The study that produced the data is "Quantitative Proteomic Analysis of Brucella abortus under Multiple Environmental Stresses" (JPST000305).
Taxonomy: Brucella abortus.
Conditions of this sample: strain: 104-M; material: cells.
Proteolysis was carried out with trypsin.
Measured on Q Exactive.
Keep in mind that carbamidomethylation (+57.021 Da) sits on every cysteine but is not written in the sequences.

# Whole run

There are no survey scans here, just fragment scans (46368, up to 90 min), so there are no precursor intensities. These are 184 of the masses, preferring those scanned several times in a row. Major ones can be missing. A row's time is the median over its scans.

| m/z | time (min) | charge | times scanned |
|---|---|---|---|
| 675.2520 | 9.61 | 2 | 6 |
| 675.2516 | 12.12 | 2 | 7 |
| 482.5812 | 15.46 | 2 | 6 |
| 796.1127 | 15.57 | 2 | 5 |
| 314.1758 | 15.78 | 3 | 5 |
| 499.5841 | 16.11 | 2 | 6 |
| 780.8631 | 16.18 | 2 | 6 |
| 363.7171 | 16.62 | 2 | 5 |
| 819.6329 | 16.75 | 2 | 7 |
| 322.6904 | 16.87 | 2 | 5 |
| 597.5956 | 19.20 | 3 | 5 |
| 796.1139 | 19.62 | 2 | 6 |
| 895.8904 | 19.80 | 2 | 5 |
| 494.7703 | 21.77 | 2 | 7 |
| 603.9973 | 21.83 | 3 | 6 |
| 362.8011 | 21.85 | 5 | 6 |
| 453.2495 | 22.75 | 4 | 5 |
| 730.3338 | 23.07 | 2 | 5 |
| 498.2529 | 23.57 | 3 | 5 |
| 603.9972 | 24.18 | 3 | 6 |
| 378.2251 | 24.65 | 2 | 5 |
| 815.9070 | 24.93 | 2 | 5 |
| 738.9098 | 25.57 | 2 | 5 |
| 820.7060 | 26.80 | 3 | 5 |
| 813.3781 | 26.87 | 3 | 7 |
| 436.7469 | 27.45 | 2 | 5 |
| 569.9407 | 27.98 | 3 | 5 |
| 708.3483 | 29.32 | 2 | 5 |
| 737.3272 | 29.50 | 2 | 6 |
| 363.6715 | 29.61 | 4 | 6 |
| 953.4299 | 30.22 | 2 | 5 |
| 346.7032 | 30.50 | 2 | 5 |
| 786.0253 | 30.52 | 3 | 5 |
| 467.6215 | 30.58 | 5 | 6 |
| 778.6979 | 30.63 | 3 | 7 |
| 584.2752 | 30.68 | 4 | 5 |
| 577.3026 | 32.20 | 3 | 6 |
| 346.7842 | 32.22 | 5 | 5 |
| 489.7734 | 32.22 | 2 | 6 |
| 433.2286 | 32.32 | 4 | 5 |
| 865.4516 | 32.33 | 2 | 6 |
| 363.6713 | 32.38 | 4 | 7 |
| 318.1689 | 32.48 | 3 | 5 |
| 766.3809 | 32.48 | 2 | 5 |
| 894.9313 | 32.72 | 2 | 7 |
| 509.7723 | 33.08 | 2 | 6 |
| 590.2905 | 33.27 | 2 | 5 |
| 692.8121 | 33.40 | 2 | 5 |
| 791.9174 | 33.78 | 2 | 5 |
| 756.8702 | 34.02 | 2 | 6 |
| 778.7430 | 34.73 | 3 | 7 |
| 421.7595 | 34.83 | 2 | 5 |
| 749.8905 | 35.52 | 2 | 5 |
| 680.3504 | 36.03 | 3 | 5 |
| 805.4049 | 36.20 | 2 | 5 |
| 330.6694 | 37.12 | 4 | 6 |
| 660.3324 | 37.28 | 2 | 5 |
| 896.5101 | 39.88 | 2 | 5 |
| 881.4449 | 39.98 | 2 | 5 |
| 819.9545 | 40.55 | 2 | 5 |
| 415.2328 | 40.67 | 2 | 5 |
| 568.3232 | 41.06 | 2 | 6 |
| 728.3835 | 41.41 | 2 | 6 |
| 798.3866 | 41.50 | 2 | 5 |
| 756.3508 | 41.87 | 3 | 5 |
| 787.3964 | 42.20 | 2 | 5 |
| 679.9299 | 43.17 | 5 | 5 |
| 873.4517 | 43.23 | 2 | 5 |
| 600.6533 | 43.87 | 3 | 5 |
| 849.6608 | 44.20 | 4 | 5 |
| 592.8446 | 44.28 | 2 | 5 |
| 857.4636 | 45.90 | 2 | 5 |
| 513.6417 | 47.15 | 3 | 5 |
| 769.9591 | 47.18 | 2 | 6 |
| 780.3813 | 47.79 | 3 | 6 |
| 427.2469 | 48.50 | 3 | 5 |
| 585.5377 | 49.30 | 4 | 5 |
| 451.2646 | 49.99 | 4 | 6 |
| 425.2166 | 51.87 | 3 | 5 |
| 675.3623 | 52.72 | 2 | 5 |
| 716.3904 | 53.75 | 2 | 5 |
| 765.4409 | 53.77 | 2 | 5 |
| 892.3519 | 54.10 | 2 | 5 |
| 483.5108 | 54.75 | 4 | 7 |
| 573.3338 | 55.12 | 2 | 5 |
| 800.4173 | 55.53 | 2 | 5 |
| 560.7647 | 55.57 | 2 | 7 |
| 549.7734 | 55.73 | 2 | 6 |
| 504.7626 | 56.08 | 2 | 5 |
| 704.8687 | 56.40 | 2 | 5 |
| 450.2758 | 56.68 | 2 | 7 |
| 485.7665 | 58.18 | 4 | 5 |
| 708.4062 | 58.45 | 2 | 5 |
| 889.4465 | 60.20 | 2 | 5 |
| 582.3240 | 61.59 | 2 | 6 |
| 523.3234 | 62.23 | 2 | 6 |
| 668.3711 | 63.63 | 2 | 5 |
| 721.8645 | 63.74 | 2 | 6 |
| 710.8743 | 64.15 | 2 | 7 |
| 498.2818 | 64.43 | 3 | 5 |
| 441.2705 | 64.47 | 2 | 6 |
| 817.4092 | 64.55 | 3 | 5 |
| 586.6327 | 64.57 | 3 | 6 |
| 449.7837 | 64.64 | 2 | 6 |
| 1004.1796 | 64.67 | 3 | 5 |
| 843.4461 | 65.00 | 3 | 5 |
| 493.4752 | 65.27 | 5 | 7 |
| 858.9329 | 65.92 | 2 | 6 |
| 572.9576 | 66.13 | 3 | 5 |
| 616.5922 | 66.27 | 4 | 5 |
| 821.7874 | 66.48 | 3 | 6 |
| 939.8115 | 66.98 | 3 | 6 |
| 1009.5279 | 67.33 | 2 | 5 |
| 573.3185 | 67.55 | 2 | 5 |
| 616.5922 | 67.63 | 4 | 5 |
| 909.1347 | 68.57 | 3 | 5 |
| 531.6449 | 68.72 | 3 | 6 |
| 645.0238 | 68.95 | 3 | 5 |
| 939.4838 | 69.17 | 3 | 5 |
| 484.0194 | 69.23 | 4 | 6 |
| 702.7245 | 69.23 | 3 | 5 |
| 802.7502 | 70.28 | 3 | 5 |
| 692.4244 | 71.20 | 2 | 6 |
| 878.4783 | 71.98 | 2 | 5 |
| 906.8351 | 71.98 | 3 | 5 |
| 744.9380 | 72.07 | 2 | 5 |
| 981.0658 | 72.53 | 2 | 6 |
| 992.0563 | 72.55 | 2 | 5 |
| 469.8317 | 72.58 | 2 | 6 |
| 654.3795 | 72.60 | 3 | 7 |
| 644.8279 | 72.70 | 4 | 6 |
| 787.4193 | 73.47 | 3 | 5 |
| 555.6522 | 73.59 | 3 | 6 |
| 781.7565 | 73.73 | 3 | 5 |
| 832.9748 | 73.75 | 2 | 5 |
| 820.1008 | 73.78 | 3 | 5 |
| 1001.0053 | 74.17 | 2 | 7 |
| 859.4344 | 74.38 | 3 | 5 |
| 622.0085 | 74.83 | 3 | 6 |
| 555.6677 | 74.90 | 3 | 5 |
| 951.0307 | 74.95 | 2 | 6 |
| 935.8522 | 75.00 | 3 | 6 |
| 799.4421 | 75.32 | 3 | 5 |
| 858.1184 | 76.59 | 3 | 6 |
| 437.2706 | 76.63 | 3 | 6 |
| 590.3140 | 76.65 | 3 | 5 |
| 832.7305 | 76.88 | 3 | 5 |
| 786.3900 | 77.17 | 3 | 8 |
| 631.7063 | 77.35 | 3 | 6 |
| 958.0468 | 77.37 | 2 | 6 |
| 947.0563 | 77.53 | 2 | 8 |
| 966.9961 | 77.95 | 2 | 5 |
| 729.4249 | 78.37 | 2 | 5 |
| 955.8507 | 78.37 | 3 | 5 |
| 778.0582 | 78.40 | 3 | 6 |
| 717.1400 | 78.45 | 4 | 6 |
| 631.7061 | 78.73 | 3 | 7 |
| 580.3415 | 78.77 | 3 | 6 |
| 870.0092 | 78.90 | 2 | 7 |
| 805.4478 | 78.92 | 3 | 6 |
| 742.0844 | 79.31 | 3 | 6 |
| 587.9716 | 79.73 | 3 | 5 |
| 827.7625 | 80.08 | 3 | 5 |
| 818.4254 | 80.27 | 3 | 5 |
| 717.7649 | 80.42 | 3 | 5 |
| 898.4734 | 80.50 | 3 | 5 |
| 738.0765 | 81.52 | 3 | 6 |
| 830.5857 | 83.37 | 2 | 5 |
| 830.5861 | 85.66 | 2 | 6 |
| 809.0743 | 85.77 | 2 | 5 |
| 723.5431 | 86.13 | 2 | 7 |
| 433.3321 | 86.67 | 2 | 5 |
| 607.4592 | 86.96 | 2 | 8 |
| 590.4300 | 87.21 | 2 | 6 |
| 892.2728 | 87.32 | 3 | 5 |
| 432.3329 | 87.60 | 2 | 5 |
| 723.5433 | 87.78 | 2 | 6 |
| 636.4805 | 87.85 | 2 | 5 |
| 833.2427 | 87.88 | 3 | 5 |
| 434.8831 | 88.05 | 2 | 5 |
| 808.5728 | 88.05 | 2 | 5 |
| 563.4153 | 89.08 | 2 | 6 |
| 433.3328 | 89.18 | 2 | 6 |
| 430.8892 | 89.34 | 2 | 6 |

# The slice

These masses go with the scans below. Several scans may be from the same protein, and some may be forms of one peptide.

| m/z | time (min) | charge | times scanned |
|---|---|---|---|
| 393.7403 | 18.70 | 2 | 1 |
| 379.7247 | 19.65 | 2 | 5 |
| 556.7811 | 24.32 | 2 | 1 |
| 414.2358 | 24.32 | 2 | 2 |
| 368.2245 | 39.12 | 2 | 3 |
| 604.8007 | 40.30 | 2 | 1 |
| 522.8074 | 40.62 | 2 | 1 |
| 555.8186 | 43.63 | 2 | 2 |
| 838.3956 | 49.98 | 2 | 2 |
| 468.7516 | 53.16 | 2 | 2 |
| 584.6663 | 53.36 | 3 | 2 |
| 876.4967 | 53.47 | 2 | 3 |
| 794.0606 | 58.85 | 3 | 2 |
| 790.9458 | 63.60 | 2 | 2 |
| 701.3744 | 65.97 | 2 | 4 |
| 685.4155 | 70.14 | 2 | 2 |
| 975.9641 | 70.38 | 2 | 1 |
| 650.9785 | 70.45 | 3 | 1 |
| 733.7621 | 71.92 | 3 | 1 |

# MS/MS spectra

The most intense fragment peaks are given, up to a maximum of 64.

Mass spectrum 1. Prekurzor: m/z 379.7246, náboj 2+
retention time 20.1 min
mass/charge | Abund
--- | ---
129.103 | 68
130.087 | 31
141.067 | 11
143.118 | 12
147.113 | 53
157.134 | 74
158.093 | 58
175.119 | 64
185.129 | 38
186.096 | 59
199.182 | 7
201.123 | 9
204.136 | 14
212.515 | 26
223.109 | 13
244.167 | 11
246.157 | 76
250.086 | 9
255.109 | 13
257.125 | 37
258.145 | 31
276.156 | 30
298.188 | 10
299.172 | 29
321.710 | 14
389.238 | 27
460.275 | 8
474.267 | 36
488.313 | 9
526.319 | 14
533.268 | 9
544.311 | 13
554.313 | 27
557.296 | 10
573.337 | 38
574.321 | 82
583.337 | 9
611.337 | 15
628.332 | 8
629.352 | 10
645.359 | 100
Peaks accounted for: 129.103 y1-18; 130.087 y1-17; 147.113 y1; 157.134 a2; 185.129 b2; 257.125 ANA internal; 258.145 y2-18; 276.156 y2; 299.172 b3; 389.238 y3; 460.275 y4; 557.296 y5-17; 574.321 y5; 628.332 y6-17; 645.359 y6
Peptide matches: {"LANALEK": "very strong"}
Protein: Carbamoyl phosphate synthase large chain (carB, Q57C24)

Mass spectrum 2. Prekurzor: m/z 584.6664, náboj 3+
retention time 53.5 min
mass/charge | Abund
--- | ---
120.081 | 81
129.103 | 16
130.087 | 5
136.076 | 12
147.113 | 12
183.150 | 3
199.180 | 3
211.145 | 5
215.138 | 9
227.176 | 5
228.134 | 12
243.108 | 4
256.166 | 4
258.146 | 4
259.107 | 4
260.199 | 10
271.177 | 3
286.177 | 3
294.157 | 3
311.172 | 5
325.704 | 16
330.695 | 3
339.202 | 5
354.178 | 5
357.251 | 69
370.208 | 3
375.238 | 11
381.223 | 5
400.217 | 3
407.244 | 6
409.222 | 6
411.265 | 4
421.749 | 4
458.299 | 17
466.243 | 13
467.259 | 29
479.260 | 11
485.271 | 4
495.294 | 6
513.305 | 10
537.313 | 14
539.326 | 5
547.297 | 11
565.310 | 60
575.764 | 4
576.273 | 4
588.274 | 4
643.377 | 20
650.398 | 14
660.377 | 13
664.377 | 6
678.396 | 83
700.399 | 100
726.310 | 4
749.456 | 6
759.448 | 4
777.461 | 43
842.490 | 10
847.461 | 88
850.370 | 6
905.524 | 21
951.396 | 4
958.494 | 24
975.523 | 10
Peaks accounted for: 120.081 F immonium; 129.103 y1-18; 130.087 y1-17; 147.113 y1; 183.150 PL-28 internal; 211.145 PL internal; 215.138 TL internal; 228.134 VQ internal; 243.108 GGQ internal; 260.199 y2; 294.157 HGV internal; 330.695 b7-18^2; 357.251 y3; 381.223 a4; 407.244 LHGV internal; 409.222 b4; 458.299 y4; 466.243 b5; 479.260 y9-18^2; 537.313 a6; 547.297 b6-18; 565.310 b6; 643.377 y6; 650.398 a7; 660.377 b7-18; 678.396 b7; 700.399 y7; 759.448 b8-18; 777.461 b8; 847.461 y8; 905.524 b9; 958.494 y9-17; 975.523 y9
Peptide matches: {"GTLHGVIVQFGGQTPLK": "very strong"}
Protein: Carbamoyl phosphate synthase large chain (carB, Q57C24)

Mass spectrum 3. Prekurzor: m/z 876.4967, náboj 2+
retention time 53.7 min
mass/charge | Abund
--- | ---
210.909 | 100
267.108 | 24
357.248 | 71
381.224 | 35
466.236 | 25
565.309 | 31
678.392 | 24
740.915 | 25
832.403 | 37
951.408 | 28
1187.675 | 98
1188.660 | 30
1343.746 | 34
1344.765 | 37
Same neutral mass as scan 2, at another charge and at about the same time. The peaks in common include scan 2's b5, b6, b7 and y3.
Peaks accounted for: 357.248 y3; 466.236 b5; 565.309 b6; 678.392 b7; 740.915 y14^2; 1187.675 y11
Peptide matches: {"GTLHGVIVQFGGQTPLK": "strong"}
Protein: Carbamoyl phosphate synthase large chain (carB, Q57C24)

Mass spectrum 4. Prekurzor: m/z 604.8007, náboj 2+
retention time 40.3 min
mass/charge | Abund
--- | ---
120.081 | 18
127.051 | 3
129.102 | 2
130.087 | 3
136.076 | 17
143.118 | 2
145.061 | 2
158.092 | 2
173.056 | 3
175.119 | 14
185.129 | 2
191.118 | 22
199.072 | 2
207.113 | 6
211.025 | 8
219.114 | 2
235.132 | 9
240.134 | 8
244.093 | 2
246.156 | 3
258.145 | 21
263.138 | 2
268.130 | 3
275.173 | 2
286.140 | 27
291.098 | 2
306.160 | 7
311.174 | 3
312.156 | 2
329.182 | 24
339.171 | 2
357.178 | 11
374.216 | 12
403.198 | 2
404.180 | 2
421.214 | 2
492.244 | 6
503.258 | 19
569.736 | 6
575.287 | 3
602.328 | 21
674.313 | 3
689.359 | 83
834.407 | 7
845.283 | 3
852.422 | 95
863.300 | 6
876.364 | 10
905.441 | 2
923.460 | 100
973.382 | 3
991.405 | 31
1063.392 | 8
Peaks accounted for: 136.076 Y immonium; 145.061 a2; 158.092 y1-17; 173.056 b2; 175.119 y1; 185.129 IA internal; 246.156 y2; 258.145 a3; 268.130 b3-18; 286.140 b3; 329.182 a4; 339.171 b4-18; 357.178 b4; 374.216 y3; 503.258 y4; 602.328 y5; 689.359 y6; 834.407 y7-18; 852.422 y7; 905.441 y8-18; 923.460 y8
Peptide matches: {"N(+0.98)GIAYSVEQAR": "very strong"}
Protein: Carbamoyl phosphate synthase large chain (carB, Q57C24)

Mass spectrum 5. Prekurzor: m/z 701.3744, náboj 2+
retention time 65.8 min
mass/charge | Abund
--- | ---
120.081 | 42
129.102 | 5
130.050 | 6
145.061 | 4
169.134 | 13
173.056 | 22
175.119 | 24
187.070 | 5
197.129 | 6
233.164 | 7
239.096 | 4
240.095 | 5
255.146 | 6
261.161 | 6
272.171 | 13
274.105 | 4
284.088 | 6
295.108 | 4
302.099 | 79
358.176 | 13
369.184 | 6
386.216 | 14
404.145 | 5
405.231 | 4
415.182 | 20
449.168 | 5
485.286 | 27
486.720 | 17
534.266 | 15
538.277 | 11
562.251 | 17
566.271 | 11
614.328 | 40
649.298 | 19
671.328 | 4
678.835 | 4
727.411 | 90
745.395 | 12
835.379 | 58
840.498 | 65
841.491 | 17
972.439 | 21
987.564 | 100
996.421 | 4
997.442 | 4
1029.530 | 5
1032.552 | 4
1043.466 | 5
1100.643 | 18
Peaks accounted for: 120.081 F immonium; 145.061 a2; 173.056 b2; 175.119 y1; 187.070 GE internal; 233.164 IF-28 internal; 255.146 y2-17; 261.161 IF internal; 272.171 y2; 274.105 a3; 284.088 b3-18; 302.099 b3; 386.216 y3; 415.182 b4; 485.286 y4; 562.251 b5; 614.328 y5; 727.411 y6; 840.498 y7; 987.564 y8; 1100.643 y9
Peptide matches: {"DGEIFILEVNPR": "very strong"}
Protein: Carbamoyl phosphate synthase large chain (carB, Q57C24)

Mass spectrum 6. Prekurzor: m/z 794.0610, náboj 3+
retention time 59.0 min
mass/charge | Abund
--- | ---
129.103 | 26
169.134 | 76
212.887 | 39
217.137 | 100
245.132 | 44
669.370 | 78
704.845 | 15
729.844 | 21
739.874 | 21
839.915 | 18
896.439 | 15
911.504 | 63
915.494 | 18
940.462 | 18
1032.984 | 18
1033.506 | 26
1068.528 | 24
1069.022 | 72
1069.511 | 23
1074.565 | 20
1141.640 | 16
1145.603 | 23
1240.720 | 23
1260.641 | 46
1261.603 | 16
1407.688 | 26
Peaks accounted for: 217.137 a2; 245.132 b2; 669.370 y6; 739.874 y14^2; 839.915 y16^2; 896.439 y17^2; 911.504 y9; 1032.984 y20^2; 1068.528 y21^2; 1074.565 y10; 1145.603 y11; 1260.641 y12; 1407.688 y13
Peptide matches: {"IMAGESLEAAFDAYGGKPQPTAR": "very strong"}
Protein: Carbamoyl phosphate synthase large chain (carB, Q57C24)

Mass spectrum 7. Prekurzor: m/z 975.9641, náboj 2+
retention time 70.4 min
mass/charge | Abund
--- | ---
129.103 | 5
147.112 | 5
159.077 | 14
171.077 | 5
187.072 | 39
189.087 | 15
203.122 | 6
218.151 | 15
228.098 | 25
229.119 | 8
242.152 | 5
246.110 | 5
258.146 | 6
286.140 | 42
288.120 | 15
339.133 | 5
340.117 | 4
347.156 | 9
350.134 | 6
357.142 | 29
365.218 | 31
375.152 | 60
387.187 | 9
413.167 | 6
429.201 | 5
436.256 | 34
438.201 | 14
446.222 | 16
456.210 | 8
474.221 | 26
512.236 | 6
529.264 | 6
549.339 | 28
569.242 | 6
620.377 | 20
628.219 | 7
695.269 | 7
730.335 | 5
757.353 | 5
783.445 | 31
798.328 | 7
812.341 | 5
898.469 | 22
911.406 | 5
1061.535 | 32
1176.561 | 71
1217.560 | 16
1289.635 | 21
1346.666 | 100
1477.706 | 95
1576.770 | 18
Peaks accounted for: 129.103 y1-18; 147.112 y1; 159.077 TG internal; 171.077 b2-18; 187.072 GE internal; 189.087 b2; 218.151 y2; 228.098 b3-18; 229.119 EV internal; 246.110 b3; 286.140 GEV internal; 288.120 TGE internal; 347.156 a4; 350.134 DYA internal; 357.142 b4-18; 365.218 y3; 375.152 b4; 387.187 TGEV internal; 436.256 y4; 446.222 a5; 456.210 b5-18; 474.221 b5; 549.339 y5; 620.377 y6; 757.353 b8-18; 783.445 y7; 898.469 y8; 1061.535 y9; 1176.561 y10; 1289.635 y11; 1346.666 y12; 1477.706 y13; 1576.770 y14
Peptide matches: {"STGEVMGLDYDYALAFAK": "very strong"}
Protein: Carbamoyl phosphate synthase large chain (carB, Q57C24)

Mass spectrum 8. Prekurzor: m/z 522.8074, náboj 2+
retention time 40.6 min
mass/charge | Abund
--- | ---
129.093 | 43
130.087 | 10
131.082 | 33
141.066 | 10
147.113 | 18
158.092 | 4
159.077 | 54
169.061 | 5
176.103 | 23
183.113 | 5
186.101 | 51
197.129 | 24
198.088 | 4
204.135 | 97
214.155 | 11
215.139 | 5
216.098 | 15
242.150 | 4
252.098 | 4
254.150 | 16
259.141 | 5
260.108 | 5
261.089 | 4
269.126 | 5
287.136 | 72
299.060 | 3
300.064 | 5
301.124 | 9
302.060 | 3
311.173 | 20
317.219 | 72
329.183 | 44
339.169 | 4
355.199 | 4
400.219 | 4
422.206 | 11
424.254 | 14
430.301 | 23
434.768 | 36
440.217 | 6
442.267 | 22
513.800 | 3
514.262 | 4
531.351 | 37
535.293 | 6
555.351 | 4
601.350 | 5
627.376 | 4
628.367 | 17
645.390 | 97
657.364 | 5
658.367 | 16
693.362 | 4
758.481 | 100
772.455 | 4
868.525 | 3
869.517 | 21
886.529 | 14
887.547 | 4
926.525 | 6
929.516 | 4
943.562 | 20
Peaks accounted for: 130.087 y1-17; 131.082 a2; 141.066 b2-18; 147.113 y1; 159.077 b2; 197.129 TL-18 internal; 198.088 NT-18 internal; 204.135 y2; 214.155 QI-28 internal; 215.139 TL internal; 216.098 NT internal; 242.150 QI internal; 259.141 a3; 269.126 b3-18; 287.136 b3; 311.173 INT-18 internal; 317.219 y3; 329.183 INT internal; 400.219 b4; 430.301 y4; 434.768 y8-18^2; 442.267 INTL internal; 513.800 parent-18^2; 514.262 b5; 531.351 y5; 627.376 y6-18; 628.367 y6-17; 645.390 y6; 758.481 y7; 868.525 y8-18; 869.517 y8-17; 886.529 y8; 926.525 y9-17; 943.562 y9
Peptide matches: {"TGQINTLLGK": "very strong"}
Protein: Carbamoyl phosphate synthase large chain (carB, Q57C24)

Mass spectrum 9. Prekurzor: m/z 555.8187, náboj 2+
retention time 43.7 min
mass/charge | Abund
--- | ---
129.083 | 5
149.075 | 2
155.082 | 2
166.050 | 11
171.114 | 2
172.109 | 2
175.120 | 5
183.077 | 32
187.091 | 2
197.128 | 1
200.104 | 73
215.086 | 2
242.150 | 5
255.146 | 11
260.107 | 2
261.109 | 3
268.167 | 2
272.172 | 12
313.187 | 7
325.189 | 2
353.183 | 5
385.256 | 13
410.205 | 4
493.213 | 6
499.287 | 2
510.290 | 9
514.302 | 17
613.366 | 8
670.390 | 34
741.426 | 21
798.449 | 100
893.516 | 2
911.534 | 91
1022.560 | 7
Peaks accounted for: 171.114 LG internal; 172.109 a2; 175.120 y1; 183.077 b2-17; 200.104 b2; 242.150 QL internal; 255.146 y2-17; 272.172 y2; 313.187 b3; 353.183 b4-17; 385.256 y3; 514.302 y4; 613.366 y5; 670.390 y6; 741.426 y7; 798.449 y8; 893.516 y9-18; 911.534 y9; 1022.560 y10-17
Peptide matches: {"AQLGAGVELPR": "very strong"}
Protein: Carbamoyl phosphate synthase large chain (carB, Q57C24)

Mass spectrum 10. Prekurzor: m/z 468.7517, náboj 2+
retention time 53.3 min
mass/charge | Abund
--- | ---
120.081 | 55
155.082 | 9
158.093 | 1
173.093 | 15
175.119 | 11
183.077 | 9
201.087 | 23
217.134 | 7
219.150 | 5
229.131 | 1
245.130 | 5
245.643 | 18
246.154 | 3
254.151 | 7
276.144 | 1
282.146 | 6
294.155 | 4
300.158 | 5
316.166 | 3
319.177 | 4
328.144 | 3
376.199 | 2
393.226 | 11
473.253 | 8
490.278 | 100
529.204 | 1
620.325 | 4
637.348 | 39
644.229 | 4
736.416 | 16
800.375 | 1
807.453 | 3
Peaks accounted for: 120.081 F immonium; 158.093 y1-17; 173.093 a2; 175.119 y1; 183.077 b2-18; 201.087 b2; 217.134 FP-28 internal; 229.131 y2-17; 245.130 FP internal; 245.643 y4^2; 246.154 y2; 282.146 b3-18; 300.158 b3; 316.166 PFA internal; 319.177 y5^2; 376.199 y3-17; 393.226 y3; 473.253 y4-17; 490.278 y4; 620.325 y5-17; 637.348 y5; 736.416 y6; 807.453 y7
Peptide matches: {"EAVFPFAR": "very strong"}
Protein: Carbamoyl phosphate synthase large chain (carB, Q57C24)

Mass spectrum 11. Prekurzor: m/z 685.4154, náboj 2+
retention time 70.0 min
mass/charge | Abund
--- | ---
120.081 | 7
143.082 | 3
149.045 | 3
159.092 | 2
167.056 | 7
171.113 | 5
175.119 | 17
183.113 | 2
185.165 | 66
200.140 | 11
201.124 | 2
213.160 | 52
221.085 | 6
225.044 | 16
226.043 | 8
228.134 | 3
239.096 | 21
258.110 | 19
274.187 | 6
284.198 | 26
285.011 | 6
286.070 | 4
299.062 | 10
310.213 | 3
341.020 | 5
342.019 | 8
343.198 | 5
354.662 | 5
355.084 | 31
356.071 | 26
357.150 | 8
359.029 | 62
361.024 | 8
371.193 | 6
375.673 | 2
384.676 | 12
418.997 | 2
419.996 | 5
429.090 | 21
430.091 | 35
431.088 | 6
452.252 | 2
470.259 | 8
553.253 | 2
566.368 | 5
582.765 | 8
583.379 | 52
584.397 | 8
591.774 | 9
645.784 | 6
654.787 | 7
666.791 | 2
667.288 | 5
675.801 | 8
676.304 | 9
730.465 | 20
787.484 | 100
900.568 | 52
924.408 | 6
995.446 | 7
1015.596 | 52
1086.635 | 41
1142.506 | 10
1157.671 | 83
Peaks accounted for: 120.081 F immonium; 143.082 AA internal; 171.113 VA internal; 175.119 y1; 185.165 a2; 213.160 b2; 258.110 AAD internal; 274.187 y2; 284.198 b3; 310.213 PLV internal; 371.193 AADL internal; 452.252 b5-18; 470.259 b5; 566.368 y5-17; 730.465 y6; 787.484 y7; 900.568 y8; 1015.596 y9; 1086.635 y10; 1157.671 y11
Peptide matches: {"LVAADLGFPLVVR": "very strong"}
Protein: Carbamoyl phosphate synthase large chain (carB, Q57C24)

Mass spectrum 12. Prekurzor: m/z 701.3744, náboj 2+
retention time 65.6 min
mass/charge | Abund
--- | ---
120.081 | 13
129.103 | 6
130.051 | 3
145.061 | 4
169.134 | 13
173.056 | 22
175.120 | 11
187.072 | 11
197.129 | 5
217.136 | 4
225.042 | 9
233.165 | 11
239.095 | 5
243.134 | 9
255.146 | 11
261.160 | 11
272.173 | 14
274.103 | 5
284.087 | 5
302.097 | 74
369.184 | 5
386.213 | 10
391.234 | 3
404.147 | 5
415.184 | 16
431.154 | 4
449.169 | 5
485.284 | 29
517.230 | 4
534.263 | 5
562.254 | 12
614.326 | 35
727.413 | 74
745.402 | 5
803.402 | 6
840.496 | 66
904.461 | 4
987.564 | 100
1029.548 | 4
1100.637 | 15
Same precursor as scan 5 and at about the same time. Shared peaks include that scan's y2, y3, y4, y5, y6, y7, y8 and y9.
Peaks accounted for: 120.081 F immonium; 145.061 a2; 173.056 b2; 175.120 y1; 187.072 GE internal; 233.165 IF-28 internal; 243.134 EI internal; 255.146 y2-17; 261.160 IF internal; 272.173 y2; 274.103 a3; 284.087 b3-18; 302.097 b3; 369.184 y3-17; 386.213 y3; 415.184 b4; 485.284 y4; 562.254 b5; 614.326 y5; 727.413 y6; 840.496 y7; 987.564 y8; 1100.637 y9
Peptide matches: {"DGEIFILEVNPR": "very strong"}
Protein: Carbamoyl phosphate synthase large chain (carB, Q57C24)

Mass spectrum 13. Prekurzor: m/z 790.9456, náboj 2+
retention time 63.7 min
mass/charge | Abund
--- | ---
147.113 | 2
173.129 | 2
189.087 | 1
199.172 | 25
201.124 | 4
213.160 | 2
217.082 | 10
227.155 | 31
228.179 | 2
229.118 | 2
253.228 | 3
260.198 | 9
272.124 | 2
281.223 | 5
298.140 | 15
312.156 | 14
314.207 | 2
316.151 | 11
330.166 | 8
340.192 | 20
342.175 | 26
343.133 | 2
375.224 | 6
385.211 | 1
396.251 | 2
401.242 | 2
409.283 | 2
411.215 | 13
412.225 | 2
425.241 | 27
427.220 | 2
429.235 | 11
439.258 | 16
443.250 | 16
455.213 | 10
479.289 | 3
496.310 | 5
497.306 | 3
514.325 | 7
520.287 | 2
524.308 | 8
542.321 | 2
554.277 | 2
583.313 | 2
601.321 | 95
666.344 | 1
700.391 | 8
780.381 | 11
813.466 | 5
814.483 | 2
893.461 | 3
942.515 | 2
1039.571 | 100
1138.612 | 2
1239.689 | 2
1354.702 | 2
Peaks accounted for: 147.113 y1; 173.129 TV-28 internal; 189.087 DT-28 internal; 201.124 TV internal; 213.160 LV internal; 217.082 DT internal; 229.118 LD internal; 260.198 y2; 298.140 DTV-18 internal; 312.156 LDT-18 internal; 314.207 a3; 316.151 DTV internal; 330.166 LDT internal; 375.224 y3; 425.241 b4-18; 427.220 TVPE internal; 429.235 LDTV internal; 439.258 VPEL internal; 443.250 b4; 455.213 PEDI internal; 514.325 a5; 520.287 y9^2; 524.308 b5-18; 542.321 b5; 583.313 y5-18; 601.321 y5; 700.391 y6; 813.466 y7; 942.515 y8; 1039.571 y9; 1239.689 y11; 1354.702 y12
Peptide matches: {"LLDTVPELVPEDIK": "very strong"}
Protein: Carbamoyl phosphate synthase large chain (carB, Q57C24)

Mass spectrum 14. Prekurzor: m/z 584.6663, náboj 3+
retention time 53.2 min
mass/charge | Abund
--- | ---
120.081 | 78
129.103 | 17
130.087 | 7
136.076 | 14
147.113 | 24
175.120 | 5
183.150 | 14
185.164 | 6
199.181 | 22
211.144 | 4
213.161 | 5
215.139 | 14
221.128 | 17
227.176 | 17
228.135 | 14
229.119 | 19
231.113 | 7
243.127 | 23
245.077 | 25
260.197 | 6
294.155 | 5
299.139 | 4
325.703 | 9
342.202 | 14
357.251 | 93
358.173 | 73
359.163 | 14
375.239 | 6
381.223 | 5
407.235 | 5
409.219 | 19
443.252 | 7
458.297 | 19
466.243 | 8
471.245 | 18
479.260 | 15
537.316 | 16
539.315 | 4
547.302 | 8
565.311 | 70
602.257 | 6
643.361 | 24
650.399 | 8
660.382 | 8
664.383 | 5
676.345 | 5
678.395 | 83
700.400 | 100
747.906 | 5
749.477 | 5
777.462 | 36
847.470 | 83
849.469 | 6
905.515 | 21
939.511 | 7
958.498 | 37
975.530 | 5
The same precursor as scan 2 and at about the same time. The peaks in common include scan 2's b9, y1, y2, y3, y4, y7, y8 and y9.
Peaks accounted for: 120.081 F immonium; 129.103 y1-18; 130.087 y1-17; 147.113 y1; 183.150 PL-28 internal; 185.164 VI-28 internal; 211.144 PL internal; 213.161 VI internal; 215.139 TL internal; 228.135 VQ internal; 260.197 y2; 294.155 HGV internal; 357.251 y3; 381.223 a4; 409.219 b4; 458.297 y4; 466.243 b5; 479.260 y9-18^2; 537.316 a6; 547.302 b6-18; 565.311 b6; 650.399 a7; 660.382 b7-18; 678.395 b7; 700.400 y7; 777.462 b8; 847.470 y8; 905.515 b9; 958.498 y9-17; 975.530 y9
Peptide matches: {"GTLHGVIVQFGGQTPLK": "very strong"}
Protein: Carbamoyl phosphate synthase large chain (carB, Q57C24)

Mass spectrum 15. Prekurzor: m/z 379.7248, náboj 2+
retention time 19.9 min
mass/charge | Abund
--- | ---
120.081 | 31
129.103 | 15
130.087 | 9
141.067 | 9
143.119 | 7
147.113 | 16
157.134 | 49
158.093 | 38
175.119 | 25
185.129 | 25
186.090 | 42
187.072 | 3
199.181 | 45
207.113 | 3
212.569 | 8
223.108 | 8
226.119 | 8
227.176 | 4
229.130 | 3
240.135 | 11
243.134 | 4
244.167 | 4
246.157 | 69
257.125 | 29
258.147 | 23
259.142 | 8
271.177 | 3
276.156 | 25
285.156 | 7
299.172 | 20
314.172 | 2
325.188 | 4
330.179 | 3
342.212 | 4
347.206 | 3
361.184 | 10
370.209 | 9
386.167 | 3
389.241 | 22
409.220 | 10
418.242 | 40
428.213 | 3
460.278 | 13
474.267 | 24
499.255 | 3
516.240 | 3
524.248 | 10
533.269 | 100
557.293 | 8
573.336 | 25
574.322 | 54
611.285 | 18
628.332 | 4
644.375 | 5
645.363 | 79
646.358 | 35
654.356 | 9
The same precursor as scan 1 and at about the same time. Shared peaks include that scan's b2, b3, y1, y2, y3, y4, y5 and y6.
Peaks accounted for: 129.103 y1-18; 130.087 y1-17; 147.113 y1; 157.134 a2; 185.129 b2; 257.125 ANA internal; 258.147 y2-18; 271.177 a3; 276.156 y2; 299.172 b3; 314.172 ALE internal; 342.212 a4; 370.209 b4; 389.241 y3; 428.213 NALE internal; 460.278 y4; 557.293 y5-17; 574.322 y5; 628.332 y6-17; 645.363 y6
Peptide matches: {"LANALEK": "very strong"}
Protein: Carbamoyl phosphate synthase large chain (carB, Q57C24)

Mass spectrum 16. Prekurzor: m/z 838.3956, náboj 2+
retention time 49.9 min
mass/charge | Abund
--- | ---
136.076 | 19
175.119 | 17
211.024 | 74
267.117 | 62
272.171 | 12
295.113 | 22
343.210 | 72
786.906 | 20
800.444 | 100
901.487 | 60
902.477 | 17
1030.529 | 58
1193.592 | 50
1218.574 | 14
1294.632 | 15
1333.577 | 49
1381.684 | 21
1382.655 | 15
Peaks accounted for: 136.076 Y immonium; 175.119 y1; 267.117 a2; 272.171 y2; 295.113 b2; 800.444 y7; 901.487 y8; 1030.529 y9; 1193.592 y10; 1294.632 y11; 1381.684 y12
Peptide matches: {"MYSTYETPFVGQPR": "very strong"}
Protein: Carbamoyl phosphate synthase large chain (carB, Q57C24)

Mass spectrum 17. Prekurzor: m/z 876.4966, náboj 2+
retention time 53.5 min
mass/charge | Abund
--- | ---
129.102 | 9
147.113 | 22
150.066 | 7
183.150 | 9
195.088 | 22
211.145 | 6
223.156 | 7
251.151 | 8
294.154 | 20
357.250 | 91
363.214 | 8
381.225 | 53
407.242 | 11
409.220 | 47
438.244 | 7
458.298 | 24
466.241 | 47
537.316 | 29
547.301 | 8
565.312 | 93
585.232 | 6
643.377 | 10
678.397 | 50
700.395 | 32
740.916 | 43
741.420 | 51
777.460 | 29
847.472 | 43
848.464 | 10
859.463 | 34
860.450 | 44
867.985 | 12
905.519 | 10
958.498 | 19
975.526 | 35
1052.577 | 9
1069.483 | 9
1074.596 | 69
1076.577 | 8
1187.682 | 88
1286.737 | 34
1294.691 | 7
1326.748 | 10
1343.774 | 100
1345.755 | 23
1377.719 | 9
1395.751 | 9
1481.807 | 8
Same precursor as scan 3 and at about the same time. The peaks in common include scan 3's b5, b6, b7, y3, y11 and y14^2.
Peaks accounted for: 129.102 y1-18; 147.113 y1; 183.150 PL-28 internal; 195.088 HG internal; 211.145 PL internal; 223.156 LH-28 internal; 251.151 LH internal; 294.154 HGV internal; 357.250 y3; 381.225 a4; 407.242 LHGV internal; 409.220 b4; 438.244 a5; 458.298 y4; 466.241 b5; 537.316 a6; 547.301 b6-18; 565.312 b6; 643.377 y6; 678.397 b7; 700.395 y7; 740.916 y14^2; 741.420 y14^2 isotope; 777.460 b8; 847.472 y8; 867.985 parent-17^2; 905.519 b9; 958.498 y9-17; 975.526 y9; 1052.577 b10; 1074.596 y10; 1187.682 y11; 1286.737 y12; 1294.691 b13; 1326.748 y13-17; 1343.774 y13; 1377.719 b14-18; 1395.751 b14
Peptide matches: {"GTLHGVIVQFGGQTPLK": "very strong"}
Protein: Carbamoyl phosphate synthase large chain (carB, Q57C24)

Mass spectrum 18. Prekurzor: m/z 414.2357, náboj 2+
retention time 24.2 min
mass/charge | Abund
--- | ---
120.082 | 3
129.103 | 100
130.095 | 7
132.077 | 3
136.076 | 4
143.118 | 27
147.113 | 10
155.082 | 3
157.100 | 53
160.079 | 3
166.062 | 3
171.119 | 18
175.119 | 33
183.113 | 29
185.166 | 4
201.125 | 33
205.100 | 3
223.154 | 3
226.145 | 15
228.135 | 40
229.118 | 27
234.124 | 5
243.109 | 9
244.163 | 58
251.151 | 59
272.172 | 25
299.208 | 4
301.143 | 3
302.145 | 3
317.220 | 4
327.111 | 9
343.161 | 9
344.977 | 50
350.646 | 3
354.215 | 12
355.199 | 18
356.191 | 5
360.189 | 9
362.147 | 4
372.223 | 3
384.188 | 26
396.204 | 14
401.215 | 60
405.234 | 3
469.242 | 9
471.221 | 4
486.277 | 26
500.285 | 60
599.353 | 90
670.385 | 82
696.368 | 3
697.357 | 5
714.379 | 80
Peaks accounted for: 129.103 y1-18; 147.113 y1; 201.125 a2; 229.118 b2; 244.163 y2; 343.161 DLN internal; 354.215 y3-18; 355.199 y3-17; 356.191 LNQ internal; 372.223 y3; 405.234 parent-18^2; 469.242 y4-17; 471.221 DLNQ internal; 486.277 y4; 599.353 y5; 696.368 y6-18; 697.357 y6-17; 714.379 y6
Peptide matches: {"LDLNQPK": "very strong"}
Protein: Carbamoyl phosphate synthase large chain (carB, Q57C24)

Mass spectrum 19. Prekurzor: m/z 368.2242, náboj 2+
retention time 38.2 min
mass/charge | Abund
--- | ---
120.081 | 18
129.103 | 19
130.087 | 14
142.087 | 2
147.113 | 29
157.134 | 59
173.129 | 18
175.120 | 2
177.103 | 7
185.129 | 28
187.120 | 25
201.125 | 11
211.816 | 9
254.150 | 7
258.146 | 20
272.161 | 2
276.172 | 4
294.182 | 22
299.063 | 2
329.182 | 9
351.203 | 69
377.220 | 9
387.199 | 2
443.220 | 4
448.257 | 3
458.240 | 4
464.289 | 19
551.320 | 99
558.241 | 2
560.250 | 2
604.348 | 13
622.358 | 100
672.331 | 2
Peaks accounted for: 120.081 F immonium; 129.103 y1-18; 130.087 y1-17; 147.113 y1; 157.134 a2; 173.129 SI-28 internal; 185.129 b2; 201.125 SI internal; 254.150 b3-18; 258.146 SIG internal; 272.161 b3; 276.172 y2-18; 294.182 y2; 329.182 ASIG internal; 351.203 y3; 464.289 y4; 551.320 y5; 604.348 y6-18; 622.358 y6
Peptide matches: {"LASIGFK": "very strong"}
Protein: Carbamoyl phosphate synthase large chain (carB, Q57C24)

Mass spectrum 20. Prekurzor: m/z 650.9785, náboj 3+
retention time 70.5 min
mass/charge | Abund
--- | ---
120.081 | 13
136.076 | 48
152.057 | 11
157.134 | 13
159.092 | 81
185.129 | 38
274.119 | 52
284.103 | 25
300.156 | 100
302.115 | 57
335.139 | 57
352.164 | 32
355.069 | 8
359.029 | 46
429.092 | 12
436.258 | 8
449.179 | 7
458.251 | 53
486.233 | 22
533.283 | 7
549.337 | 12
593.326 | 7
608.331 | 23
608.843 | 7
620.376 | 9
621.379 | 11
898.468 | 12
The same neutral mass as scan 7, in a different charge state and at about the same time. Recurring here: that scan's y4, y5, y6 and y8.
Peaks accounted for: 120.081 F immonium; 136.076 Y immonium; 436.258 y4; 549.337 y5; 620.376 y6; 898.468 y8
Peptide matches: {"STGEVMGLDYDYALAFAK": "weak"}
Protein: Carbamoyl phosphate synthase large chain (carB, Q57C24), if the peptide is right

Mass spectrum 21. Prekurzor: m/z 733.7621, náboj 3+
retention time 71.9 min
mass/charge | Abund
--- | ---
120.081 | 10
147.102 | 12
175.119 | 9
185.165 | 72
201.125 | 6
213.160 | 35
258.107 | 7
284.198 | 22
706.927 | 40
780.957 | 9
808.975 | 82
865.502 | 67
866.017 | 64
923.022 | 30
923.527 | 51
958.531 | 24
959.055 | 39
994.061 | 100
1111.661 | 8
Compared with scan 11, this peptide measures about 829.45 Da heavier. Recurring here: that scan's b2, b3 and y1.
Peaks accounted for: 120.081 F immonium; 175.119 y1; 185.165 a2; 213.160 b2; 258.107 AAD internal; 284.198 b3; 706.927 y13^2; 808.975 y15^2; 865.502 y16^2; 923.022 y17^2; 923.527 y17^2 isotope; 958.531 y18^2; 994.061 y19^2
Peptide matches: {"LVAADLGFPLVVRPSYVLGGR": "strong"}
Protein: Carbamoyl phosphate synthase large chain (carB, Q57C24)

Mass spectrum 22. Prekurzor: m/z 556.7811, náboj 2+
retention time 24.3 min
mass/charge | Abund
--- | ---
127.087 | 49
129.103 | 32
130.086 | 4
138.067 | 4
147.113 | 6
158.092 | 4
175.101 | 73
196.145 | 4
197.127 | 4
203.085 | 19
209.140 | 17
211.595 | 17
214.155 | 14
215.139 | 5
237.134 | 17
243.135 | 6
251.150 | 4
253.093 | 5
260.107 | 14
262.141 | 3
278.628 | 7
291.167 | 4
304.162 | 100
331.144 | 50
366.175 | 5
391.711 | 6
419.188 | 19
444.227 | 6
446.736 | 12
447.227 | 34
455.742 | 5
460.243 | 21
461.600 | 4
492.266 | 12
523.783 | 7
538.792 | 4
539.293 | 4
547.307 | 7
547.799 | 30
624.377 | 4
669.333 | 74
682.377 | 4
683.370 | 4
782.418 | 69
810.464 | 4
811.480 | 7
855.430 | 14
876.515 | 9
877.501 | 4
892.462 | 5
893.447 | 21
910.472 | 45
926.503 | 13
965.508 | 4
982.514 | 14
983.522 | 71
Peaks accounted for: 158.092 y1-17; 203.085 b2; 251.150 IH internal; 253.093 HD internal; 260.107 MQ internal; 278.628 y4^2; 304.162 y2; 331.144 b3; 366.175 IHD internal; 391.711 y6^2; 419.188 y3; 444.227 b4; 446.736 y7-18^2; 447.227 y7-17^2; 455.742 y7^2; 669.333 y5; 782.418 y6; 892.462 y7-18; 893.447 y7-17; 910.472 y7
Peptide matches: {"AMQIIHDER": "very strong"}
Protein: Carbamoyl phosphate synthase large chain (carB, Q57C24)

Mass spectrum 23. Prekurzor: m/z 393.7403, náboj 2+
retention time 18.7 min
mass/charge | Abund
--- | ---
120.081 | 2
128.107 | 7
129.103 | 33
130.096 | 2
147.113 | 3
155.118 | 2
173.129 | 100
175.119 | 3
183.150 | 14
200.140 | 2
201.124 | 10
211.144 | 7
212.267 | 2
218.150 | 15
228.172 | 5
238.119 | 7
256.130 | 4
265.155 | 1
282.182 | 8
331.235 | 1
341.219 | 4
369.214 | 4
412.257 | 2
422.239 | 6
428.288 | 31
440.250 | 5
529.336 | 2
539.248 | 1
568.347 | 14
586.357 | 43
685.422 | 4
Peaks accounted for: 129.103 y1-18; 147.113 y1; 173.129 a2; 183.150 PI-28 internal; 200.140 y2-18; 201.124 b2; 211.144 PI internal; 218.150 y2; 238.119 GTP-18 internal; 256.130 GTP internal; 282.182 PIA internal; 331.235 y3; 369.214 GTPI internal; 428.288 y4; 529.336 y5; 568.347 y6-18; 586.357 y6; 685.422 y7
Peptide matches: {"TVGTPIAK": "very strong"}
Protein: Carbamoyl phosphate synthase large chain (carB, Q57C24)

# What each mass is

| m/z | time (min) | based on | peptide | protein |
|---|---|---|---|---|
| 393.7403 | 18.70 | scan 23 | TVGTPIAK | carB |
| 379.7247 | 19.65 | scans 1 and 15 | LANALEK | carB |
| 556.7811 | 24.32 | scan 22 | AMQIIHDER | carB |
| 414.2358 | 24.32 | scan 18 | LDLNQPK | carB |
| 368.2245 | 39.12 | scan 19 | LASIGFK | carB |
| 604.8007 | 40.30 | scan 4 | N(+0.98)GIAYSVEQAR | carB |
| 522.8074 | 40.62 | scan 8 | TGQINTLLGK | carB |
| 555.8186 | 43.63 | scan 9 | AQLGAGVELPR | carB |
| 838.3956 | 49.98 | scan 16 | MYSTYETPFVGQPR | carB |
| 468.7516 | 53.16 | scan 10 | EAVFPFAR | carB |
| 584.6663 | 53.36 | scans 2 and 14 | GTLHGVIVQFGGQTPLK | carB |
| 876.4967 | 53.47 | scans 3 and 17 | GTLHGVIVQFGGQTPLK | carB |
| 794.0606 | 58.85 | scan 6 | IMAGESLEAAFDAYGGKPQPTAR | carB |
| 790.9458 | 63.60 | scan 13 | LLDTVPELVPEDIK | carB |
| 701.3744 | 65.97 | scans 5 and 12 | DGEIFILEVNPR | carB |
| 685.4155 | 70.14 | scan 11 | LVAADLGFPLVVR | carB |
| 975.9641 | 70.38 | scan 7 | STGEVMGLDYDYALAFAK | carB |
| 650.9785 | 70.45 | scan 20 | STGEVMGLDYDYALAFAK (uncertain) | carB, if the peptide is right |
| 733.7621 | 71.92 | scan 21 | LVAADLGFPLVVRPSYVLGGR | carB |

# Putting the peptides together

- Scans 1, 2, 3, 4, 5, 6, 7, 8, 9, 10, 11, 12, 13, 14, 15, 16, 17, 18, 19, 21, 22 and 23: 17 peptides of Carbamoyl phosphate synthase large chain (carB, Q57C24). These scans cover residues 597-610, 696-719, 748-795, 801-814, 822-831, 918-929, 940-947, 952-974, 981-988, 1002-1030 and 1053-1059 of its 1162 residues. Scan 20 may belong here too.